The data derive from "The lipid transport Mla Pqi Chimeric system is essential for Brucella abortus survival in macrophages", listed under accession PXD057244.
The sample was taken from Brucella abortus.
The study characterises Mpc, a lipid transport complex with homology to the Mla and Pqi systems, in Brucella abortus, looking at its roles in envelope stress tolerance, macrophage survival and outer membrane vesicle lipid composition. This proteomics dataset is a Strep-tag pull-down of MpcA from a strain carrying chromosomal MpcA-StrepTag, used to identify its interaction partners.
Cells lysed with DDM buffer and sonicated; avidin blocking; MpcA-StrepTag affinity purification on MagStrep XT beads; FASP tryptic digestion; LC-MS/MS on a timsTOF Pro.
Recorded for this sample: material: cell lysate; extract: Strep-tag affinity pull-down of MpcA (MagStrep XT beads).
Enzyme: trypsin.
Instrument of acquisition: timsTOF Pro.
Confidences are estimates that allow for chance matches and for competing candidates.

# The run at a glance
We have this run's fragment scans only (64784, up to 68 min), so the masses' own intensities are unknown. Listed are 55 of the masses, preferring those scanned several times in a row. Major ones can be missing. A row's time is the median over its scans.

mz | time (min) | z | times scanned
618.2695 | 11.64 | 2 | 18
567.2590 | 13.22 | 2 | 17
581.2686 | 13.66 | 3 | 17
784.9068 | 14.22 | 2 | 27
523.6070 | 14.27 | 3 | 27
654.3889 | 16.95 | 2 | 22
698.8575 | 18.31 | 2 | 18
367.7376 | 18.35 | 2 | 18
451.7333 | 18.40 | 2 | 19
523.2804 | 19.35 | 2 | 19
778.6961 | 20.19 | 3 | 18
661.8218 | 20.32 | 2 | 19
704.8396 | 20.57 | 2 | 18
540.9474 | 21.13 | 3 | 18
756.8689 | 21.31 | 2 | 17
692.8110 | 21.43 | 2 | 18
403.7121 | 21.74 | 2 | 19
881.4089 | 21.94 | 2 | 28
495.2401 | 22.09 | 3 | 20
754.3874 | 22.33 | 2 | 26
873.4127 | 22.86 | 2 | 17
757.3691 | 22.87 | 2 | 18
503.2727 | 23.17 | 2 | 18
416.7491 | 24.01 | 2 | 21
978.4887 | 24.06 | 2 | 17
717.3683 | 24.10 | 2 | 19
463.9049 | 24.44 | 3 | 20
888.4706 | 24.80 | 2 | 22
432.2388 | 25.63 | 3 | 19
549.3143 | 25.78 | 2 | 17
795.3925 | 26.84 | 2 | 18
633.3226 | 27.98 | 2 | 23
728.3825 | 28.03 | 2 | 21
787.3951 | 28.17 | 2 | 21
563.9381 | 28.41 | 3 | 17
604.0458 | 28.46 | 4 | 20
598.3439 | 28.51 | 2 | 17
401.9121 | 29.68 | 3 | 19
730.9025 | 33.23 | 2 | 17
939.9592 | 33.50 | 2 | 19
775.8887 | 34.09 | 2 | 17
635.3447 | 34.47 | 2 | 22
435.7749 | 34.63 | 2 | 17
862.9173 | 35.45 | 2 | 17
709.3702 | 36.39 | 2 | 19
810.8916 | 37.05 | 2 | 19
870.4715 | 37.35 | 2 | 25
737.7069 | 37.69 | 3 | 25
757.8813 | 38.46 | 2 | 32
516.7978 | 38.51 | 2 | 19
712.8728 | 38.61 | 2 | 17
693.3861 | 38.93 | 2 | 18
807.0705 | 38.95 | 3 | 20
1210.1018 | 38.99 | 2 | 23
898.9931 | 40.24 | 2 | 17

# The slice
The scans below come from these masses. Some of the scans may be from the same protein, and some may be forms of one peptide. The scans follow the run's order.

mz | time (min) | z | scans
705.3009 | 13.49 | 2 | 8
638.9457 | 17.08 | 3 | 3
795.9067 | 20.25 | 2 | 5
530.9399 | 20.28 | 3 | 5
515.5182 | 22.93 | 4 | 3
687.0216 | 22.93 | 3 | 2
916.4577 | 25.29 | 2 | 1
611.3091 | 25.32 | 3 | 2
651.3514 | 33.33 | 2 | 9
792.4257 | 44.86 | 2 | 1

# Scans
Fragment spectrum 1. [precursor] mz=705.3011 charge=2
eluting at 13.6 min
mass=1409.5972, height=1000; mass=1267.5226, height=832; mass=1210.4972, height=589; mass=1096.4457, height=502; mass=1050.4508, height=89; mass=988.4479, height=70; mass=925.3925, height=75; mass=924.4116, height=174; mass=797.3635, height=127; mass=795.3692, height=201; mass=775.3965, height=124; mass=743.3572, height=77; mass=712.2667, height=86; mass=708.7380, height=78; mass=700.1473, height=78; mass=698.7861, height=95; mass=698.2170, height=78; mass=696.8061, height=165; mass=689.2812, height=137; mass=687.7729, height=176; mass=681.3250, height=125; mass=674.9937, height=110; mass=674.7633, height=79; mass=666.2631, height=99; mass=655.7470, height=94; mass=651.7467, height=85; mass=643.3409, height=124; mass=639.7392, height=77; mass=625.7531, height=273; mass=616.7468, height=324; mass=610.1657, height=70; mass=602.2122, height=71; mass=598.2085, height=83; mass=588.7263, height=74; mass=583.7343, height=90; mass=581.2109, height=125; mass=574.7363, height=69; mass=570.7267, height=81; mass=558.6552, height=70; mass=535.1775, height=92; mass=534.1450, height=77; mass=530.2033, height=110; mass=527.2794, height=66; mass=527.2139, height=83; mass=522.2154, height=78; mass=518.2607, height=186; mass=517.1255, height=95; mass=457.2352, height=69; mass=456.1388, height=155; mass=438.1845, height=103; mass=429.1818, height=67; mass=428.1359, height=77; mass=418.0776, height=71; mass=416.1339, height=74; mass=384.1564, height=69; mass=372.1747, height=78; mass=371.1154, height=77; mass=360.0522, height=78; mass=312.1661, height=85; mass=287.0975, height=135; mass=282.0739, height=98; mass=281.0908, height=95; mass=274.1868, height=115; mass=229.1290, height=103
Peptide call: AAGNDGENYDEVR
Assignment confidence: confident, 99%
Source protein: Probable transcriptional regulatory protein BruAb1_1702 (BruAb1_1702, Q57BG3)
Assignments: 1409.5972 precursor; 1267.5226 y11; 1210.4972 y10; 1096.4457 y9; 625.7531 y11-NH3++; 795.3692 y6; 518.2607 y4; 924.4116 y7; 287.0975 internal GND; 681.3250 y5; 274.1868 y2; 712.2667 b8-NH3; 598.2085 b7-NH3

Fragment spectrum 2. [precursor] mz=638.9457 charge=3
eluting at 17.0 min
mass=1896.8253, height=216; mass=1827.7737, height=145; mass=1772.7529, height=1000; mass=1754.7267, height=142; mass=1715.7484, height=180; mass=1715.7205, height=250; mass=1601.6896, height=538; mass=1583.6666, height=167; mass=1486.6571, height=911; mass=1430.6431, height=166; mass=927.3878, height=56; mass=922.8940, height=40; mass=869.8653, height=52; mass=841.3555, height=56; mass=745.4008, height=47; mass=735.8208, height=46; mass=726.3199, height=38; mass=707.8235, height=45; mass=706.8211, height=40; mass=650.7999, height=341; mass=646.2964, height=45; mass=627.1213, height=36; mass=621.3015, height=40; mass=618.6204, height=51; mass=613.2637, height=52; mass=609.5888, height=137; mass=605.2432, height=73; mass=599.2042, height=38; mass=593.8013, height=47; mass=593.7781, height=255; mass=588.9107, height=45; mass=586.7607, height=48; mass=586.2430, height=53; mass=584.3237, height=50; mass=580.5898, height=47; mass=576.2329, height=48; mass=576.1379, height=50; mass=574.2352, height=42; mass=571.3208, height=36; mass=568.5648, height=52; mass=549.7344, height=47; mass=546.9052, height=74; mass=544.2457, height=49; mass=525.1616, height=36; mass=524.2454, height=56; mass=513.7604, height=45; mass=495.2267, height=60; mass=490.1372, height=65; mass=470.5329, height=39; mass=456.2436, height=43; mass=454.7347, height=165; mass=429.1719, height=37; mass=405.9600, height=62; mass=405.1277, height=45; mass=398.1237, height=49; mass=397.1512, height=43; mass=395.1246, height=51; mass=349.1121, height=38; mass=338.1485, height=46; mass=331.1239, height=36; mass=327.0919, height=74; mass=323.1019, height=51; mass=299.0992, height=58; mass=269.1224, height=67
Relative to scan 1, the neutral mass is about 505.23 Da heavier. Moved by the same mass: that scan's y9 to 1601.6896 (y13 here), y10 to 1715.7205 (y14 here), y11 to 1772.7529 (y15 here).
Peptide call: AAGNDGENYDEVRYEGR
Assignment confidence: confident, 99%
Source protein: Probable transcriptional regulatory protein BruAb1_1702 (BruAb1_1702, Q57BG3)
Assignments: 1772.7529 y15; 1486.6571 y12; 1601.6896 y13; 650.7999 y10++; 593.7781 y9++; 1715.7205 y14; 1583.6666 y13-H2O; 454.7347 y7++; 1754.7267 y15-H2O; 524.2454 y4; 429.1719 b5

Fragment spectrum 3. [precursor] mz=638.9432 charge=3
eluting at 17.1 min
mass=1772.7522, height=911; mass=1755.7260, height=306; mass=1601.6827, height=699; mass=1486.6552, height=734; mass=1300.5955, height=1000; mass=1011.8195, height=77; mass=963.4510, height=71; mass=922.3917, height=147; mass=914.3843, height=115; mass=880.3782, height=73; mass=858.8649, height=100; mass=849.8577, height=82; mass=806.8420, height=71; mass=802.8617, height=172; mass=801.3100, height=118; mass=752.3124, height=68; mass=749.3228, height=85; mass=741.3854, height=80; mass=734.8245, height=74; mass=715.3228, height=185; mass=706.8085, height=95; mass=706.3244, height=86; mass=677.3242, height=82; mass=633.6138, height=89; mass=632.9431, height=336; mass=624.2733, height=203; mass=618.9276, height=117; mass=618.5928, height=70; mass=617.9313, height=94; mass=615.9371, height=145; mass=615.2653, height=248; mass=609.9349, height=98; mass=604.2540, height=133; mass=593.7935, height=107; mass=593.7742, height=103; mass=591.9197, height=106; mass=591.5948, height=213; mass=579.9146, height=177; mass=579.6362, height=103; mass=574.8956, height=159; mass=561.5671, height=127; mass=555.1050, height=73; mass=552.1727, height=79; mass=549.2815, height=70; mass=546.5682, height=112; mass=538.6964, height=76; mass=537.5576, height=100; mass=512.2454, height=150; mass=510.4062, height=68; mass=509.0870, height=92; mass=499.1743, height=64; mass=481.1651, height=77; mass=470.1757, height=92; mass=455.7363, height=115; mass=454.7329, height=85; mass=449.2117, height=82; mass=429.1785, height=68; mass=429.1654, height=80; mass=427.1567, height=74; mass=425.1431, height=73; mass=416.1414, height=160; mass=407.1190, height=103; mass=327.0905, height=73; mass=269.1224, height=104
The same precursor as scan 2 and at about the same time. Recurring here: that scan's b5, y7++, y9++, y12, y13 and y15.
Peptide call: AAGNDGENYDEVRYEGR
Assignment confidence: confident, 99%
Source protein: Probable transcriptional regulatory protein BruAb1_1702 (BruAb1_1702, Q57BG3)
Assignments: 1300.5955 y10; 1772.7522 y15; 1486.6552 y12; 1601.6827 y13; 632.9431 precursor-H2O+++; 1755.7260 y15-NH3; 615.2653 y16+++; 715.3228 y11++; 416.1414 internal NDGE; 512.2454 y8++; 922.3917 y16++; 593.7742 y9++; 706.8085 y11-NH3++; 706.3244 y11-H2O++; 454.7329 y7++; 449.2117 internal RYE; 849.8577 y14-NH3++; 734.8245 y12-H2O++; 429.1785 b5

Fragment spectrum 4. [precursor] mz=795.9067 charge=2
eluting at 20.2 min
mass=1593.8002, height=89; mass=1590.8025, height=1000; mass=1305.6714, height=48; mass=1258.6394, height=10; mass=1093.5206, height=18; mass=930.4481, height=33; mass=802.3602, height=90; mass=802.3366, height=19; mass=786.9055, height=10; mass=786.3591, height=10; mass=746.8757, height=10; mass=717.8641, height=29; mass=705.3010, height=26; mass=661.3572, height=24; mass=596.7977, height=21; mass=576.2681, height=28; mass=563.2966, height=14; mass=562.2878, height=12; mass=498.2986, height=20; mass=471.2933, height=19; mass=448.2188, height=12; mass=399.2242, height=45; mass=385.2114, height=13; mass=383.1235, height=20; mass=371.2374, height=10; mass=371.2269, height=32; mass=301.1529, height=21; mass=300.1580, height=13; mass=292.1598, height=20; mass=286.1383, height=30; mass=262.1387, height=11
Peptide call: VGEIVYKPEAGDADK
Assignment confidence: confident, 99%
Source protein: Probable transcriptional regulatory protein BruAb1_1702 (BruAb1_1702, Q57BG3)
Assignments: 1590.8025 precursor; 802.3602 y8; 1305.6714 y12; 399.2242 b4; 930.4481 y9; 371.2269 a4; 286.1383 b3; 717.8641 y13++; 576.2681 y6; 705.3010 y7; 661.3572 b6; 596.7977 y11++; 498.2986 b5; 1093.5206 y10; 563.2966 b11-H2O++; 300.1580 internal GEI; 262.1387 y2; 786.9055 precursor-H2O++; 1258.6394 b12

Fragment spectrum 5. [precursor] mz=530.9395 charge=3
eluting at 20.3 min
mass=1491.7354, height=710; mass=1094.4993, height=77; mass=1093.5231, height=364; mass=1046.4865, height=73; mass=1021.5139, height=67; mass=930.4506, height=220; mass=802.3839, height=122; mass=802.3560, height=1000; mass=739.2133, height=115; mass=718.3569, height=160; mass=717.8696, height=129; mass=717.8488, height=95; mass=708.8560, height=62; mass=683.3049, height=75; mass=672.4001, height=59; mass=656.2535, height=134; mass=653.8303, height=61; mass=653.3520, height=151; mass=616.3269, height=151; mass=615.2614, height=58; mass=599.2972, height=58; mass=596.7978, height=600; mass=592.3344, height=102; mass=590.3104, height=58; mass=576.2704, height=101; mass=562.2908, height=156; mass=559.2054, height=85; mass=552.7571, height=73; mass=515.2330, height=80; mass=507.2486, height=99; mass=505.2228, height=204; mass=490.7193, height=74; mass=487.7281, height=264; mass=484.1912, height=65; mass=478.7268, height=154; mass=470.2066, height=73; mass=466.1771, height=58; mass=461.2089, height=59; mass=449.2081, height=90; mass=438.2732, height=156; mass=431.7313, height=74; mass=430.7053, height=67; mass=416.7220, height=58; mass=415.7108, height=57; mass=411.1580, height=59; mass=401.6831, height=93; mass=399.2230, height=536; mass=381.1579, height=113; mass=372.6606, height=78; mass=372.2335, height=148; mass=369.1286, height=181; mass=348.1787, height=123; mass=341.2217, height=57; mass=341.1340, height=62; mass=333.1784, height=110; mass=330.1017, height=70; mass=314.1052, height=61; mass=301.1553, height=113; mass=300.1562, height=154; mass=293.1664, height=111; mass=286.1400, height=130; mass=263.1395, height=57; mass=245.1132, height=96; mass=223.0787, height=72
The same neutral mass as scan 4, at another charge and at about the same time. Recurring here: scan 4's b3, b4, y6, y8, y9, y10, y11++ and y13++.
Peptide call: VGEIVYKPEAGDADK
Assignment confidence: confident, 99%
Source protein: Probable transcriptional regulatory protein BruAb1_1702 (BruAb1_1702, Q57BG3)
Assignments: 802.3560 y8; 1491.7354 y14; 596.7978 y11++; 399.2230 b4; 1093.5231 y10; 930.4506 y9; 505.2228 y5; 718.3569 y13++ isotope; 300.1562 internal GEI; 286.1400 b3; 333.1784 y3; 576.2704 y6; 245.1132 y2-NH3; 717.8488 y13++; 401.6831 y8++; 708.8560 y13-H2O++; 263.1395 internal VY

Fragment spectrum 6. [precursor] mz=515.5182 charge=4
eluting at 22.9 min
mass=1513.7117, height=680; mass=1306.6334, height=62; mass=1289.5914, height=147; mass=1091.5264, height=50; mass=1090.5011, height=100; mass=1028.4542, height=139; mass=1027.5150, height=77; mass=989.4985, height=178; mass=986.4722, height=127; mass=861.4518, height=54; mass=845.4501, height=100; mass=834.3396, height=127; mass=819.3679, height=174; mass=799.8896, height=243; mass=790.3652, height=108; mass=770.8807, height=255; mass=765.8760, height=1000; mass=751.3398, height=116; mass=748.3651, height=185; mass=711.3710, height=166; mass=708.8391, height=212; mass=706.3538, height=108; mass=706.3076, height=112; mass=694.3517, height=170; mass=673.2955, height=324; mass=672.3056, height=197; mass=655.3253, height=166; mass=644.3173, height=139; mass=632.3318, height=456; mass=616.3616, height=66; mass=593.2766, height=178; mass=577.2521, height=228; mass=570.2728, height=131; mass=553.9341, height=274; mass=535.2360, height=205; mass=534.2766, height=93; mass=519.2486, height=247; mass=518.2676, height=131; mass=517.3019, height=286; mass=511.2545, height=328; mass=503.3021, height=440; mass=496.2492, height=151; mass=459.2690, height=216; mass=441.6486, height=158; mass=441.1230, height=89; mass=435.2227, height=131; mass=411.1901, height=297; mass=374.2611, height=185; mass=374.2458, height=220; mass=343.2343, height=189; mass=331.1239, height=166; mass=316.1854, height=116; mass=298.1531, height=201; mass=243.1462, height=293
Peptide call: TIWKPQTNTELDEEKAR
Assignment confidence: probable, 90%
Source protein: Probable transcriptional regulatory protein BruAb1_1702 (BruAb1_1702, Q57BG3)
Assignments: 765.8760 y13++; 1513.7117 y13-NH3; 632.3318 y5; 503.3021 y4; 511.2545 precursor-NH3++++; 243.1462 y4-H2O++; 374.2458 y3; 708.8391 y12-NH3++; 989.4985 y8; 644.3173 y11-H2O++

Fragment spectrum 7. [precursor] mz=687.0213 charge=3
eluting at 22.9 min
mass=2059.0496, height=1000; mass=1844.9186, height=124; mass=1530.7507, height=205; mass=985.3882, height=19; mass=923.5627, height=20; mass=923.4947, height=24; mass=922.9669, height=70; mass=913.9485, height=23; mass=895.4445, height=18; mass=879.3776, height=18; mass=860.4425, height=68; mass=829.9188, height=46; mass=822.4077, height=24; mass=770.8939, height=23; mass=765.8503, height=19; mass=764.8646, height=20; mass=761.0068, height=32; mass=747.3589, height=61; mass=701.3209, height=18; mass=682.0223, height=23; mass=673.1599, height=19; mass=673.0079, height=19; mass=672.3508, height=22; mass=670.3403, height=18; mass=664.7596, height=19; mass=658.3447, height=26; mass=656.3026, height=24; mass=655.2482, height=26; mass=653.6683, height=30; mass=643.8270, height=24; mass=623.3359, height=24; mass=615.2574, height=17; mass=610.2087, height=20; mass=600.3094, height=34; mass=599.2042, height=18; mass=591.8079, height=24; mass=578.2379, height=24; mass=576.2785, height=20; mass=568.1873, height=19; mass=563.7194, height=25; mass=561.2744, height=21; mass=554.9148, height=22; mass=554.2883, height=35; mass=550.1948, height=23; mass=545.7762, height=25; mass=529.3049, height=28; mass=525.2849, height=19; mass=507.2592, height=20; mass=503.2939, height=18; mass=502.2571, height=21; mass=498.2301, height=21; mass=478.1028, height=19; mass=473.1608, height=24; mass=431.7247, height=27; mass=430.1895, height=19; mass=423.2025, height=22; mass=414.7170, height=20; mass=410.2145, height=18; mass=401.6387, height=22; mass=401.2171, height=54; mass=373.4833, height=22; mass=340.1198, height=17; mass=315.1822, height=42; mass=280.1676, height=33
Peptide call: TIWKPQTNTELDEEKAR
Assignment confidence: probable, 90%
Source protein: Probable transcriptional regulatory protein BruAb1_1702 (BruAb1_1702, Q57BG3)
Assignments: 2059.0496 precursor; 1530.7507 y13; 1844.9186 y15; 922.9669 y15++; 860.4425 y7; 747.3589 y6; 401.2171 b3; 829.9188 y14++; 600.3094 b10++; 529.3049 b4; 545.7762 y9++; 913.9485 y15-H2O++; 503.2939 y4

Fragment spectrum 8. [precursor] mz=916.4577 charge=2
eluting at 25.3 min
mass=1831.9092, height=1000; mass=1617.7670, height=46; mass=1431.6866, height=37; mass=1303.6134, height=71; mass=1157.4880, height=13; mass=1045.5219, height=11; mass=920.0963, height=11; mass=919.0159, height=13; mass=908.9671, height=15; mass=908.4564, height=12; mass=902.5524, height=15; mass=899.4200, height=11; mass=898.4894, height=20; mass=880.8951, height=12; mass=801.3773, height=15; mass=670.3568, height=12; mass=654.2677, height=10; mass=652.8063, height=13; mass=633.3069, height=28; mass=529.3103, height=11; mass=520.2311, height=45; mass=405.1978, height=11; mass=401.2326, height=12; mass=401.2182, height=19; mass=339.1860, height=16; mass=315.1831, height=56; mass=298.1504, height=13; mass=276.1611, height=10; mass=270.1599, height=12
Against scan 7, this peptide measures about 227.14 Da lighter. Shared peaks include scan 7's b3 and b4. Shifted by that mass: that scan's y6 to 520.2311 (y4 here), y7 to 633.3069 (y5 here), y13 to 1303.6134 (y11 here), y15 to 1617.7670 (y13 here).
Peptide call: TIWKPQTNTELDEEK
Assignment confidence: probable, 90%
Source protein: Probable transcriptional regulatory protein BruAb1_1702 (BruAb1_1702, Q57BG3)
Assignments: 1831.9092 precursor; 1303.6134 y11; 1617.7670 y13; 520.2311 y4; 1431.6866 y12; 633.3069 y5; 401.2182 b3; 405.1978 y3; 529.3103 b4

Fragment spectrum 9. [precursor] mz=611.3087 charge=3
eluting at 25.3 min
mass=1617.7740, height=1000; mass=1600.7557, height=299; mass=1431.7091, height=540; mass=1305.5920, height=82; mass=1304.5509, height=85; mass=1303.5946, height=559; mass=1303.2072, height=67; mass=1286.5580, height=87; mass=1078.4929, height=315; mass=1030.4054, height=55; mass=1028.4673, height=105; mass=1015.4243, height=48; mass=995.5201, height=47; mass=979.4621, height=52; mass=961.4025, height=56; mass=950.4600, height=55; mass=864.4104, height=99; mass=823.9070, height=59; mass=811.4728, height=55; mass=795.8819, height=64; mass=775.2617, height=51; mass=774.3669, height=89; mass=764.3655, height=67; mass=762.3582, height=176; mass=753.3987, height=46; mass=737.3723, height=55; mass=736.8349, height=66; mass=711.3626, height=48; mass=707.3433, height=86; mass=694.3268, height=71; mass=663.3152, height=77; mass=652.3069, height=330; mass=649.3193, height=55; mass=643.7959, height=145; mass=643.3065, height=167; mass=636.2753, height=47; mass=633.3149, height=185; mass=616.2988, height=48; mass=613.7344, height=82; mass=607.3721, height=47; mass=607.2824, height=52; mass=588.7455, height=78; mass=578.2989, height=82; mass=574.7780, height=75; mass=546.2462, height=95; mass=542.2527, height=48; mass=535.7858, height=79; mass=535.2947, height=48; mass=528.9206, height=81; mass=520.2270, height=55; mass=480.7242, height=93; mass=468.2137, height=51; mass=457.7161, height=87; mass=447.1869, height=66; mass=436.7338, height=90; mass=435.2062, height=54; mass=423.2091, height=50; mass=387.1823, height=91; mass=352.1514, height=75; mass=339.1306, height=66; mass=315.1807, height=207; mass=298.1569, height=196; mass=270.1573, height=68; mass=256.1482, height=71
The same neutral mass as scan 8, at another charge and at about the same time. Recurring here: scan 8's y4, y5, y11, y12 and y13.
Peptide call: TIWKPQTNTELDEEK
Assignment confidence: confident, 99%
Source protein: Probable transcriptional regulatory protein BruAb1_1702 (BruAb1_1702, Q57BG3)
Assignments: 1617.7740 y13; 1303.5946 y11; 1431.7091 y12; 652.3069 y11++; 1078.4929 y9; 1600.7557 y13-NH3; 315.1807 internal WK; 633.3149 y5; 762.3582 y6; 643.3065 y11-H2O++; 643.7959 y11-NH3++; 387.1823 y3-H2O; 1286.5580 y11-NH3; 707.3433 y12-H2O++; 535.7858 b9++; 520.2270 y4

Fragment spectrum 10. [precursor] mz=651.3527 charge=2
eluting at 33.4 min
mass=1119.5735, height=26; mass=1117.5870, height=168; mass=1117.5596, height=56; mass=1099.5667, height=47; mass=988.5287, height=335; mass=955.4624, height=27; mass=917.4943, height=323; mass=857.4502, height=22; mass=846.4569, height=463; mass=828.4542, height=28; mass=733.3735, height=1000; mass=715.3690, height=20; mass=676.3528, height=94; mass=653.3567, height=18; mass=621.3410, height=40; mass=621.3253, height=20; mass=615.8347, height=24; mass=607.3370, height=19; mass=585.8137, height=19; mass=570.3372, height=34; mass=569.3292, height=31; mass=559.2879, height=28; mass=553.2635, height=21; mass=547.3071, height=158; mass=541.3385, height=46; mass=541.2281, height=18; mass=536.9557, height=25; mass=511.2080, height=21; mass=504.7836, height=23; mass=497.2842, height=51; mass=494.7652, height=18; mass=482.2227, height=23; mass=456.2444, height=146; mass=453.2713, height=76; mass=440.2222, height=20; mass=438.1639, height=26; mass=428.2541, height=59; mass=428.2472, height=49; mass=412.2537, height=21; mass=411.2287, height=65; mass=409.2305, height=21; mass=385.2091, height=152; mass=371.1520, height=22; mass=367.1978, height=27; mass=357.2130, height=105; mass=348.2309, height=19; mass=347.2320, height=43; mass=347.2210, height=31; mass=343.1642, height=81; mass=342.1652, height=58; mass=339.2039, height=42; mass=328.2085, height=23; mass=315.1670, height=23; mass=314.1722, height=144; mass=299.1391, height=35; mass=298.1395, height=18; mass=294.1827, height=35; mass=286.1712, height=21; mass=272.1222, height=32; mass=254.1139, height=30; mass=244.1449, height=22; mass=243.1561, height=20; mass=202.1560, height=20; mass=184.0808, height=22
Peptide call: ALEAALGEAESIK
Assignment confidence: confident, 99%
Source protein: Probable transcriptional regulatory protein BruAb1_1702 (BruAb1_1702, Q57BG3)
Assignments: 733.3735 y7; 846.4569 y8; 988.5287 y10; 917.4943 y9; 1117.5870 y11; 547.3071 y5; 385.2091 b4; 456.2444 b5; 314.1722 b3; 357.2130 a4; 676.3528 y6; 428.2472 a5; 1099.5667 y11-H2O; 541.3385 a6; 347.2320 y3; 272.1222 internal EAA; 569.3292 b6; 254.1139 internal EAA-H2O; 559.2879 y11++; 828.4542 y8-H2O; 367.1978 b4-H2O; 955.4624 b10; 615.8347 y12++; 286.1712 a3; 715.3690 y7-H2O; 494.7652 y10++

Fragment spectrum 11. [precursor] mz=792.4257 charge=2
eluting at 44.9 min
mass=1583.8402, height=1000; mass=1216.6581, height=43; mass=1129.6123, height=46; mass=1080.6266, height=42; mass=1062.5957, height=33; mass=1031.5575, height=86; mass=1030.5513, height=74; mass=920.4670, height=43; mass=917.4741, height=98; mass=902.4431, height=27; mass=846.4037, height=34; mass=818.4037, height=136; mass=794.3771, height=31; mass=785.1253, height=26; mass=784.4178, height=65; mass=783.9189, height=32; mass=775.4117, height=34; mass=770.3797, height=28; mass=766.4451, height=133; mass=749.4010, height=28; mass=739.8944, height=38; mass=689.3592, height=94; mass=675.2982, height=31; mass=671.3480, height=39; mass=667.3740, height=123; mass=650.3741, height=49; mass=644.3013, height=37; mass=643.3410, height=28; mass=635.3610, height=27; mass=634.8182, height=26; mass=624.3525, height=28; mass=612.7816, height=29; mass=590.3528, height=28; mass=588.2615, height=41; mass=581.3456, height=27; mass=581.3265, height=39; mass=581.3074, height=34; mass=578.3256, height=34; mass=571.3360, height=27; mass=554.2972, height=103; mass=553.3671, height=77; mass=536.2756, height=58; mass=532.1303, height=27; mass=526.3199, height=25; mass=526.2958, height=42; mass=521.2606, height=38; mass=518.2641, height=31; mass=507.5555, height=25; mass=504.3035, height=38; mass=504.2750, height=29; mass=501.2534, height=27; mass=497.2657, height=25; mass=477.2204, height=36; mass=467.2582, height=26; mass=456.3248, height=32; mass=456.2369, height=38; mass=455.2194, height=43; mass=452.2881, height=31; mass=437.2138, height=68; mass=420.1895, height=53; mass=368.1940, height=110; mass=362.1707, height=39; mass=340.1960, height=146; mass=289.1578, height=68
Peptide call: GPGGVSVIVEALTDNR
Assignment confidence: probable, 90%
Source protein: Probable transcriptional regulatory protein BruAb1_1702 (BruAb1_1702, Q57BG3)
Assignments: 1583.8402 precursor; 340.1960 a5; 818.4037 y7; 766.4451 b9; 667.3740 b8; 368.1940 b5; 554.2972 b7; 917.4741 y8; 689.3592 y6; 1031.5575 y9 isotope; 1030.5513 y9; 289.1578 y2; 437.2138 b6-H2O; 536.2756 b7-H2O; 1129.6123 y10; 455.2194 b6; 1216.6581 y11; 526.2958 a7; 671.3480 y6-H2O; 783.9189 precursor-NH3++

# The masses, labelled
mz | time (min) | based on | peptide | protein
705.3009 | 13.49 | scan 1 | AAGNDGENYDEVR | BruAb1_1702
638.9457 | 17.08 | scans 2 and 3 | AAGNDGENYDEVRYEGR | BruAb1_1702
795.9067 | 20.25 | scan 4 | VGEIVYKPEAGDADK | BruAb1_1702
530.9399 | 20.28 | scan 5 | VGEIVYKPEAGDADK | BruAb1_1702
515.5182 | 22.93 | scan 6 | TIWKPQTNTELDEEKAR | BruAb1_1702
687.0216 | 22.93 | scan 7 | TIWKPQTNTELDEEKAR | BruAb1_1702
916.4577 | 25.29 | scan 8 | TIWKPQTNTELDEEK | BruAb1_1702
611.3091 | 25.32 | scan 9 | TIWKPQTNTELDEEK | BruAb1_1702
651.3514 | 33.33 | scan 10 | ALEAALGEAESIK | BruAb1_1702
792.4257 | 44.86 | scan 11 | GPGGVSVIVEALTDNR | BruAb1_1702

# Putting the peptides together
- Scans 1, 2, 3, 4, 5, 6, 7, 8, 9, 10 and 11: 7 peptides of Probable transcriptional regulatory protein BruAb1_1702 (BruAb1_1702, Q57BG3). These scans cover residues 73-105, 136-150 and 185-214 of its 248 residues.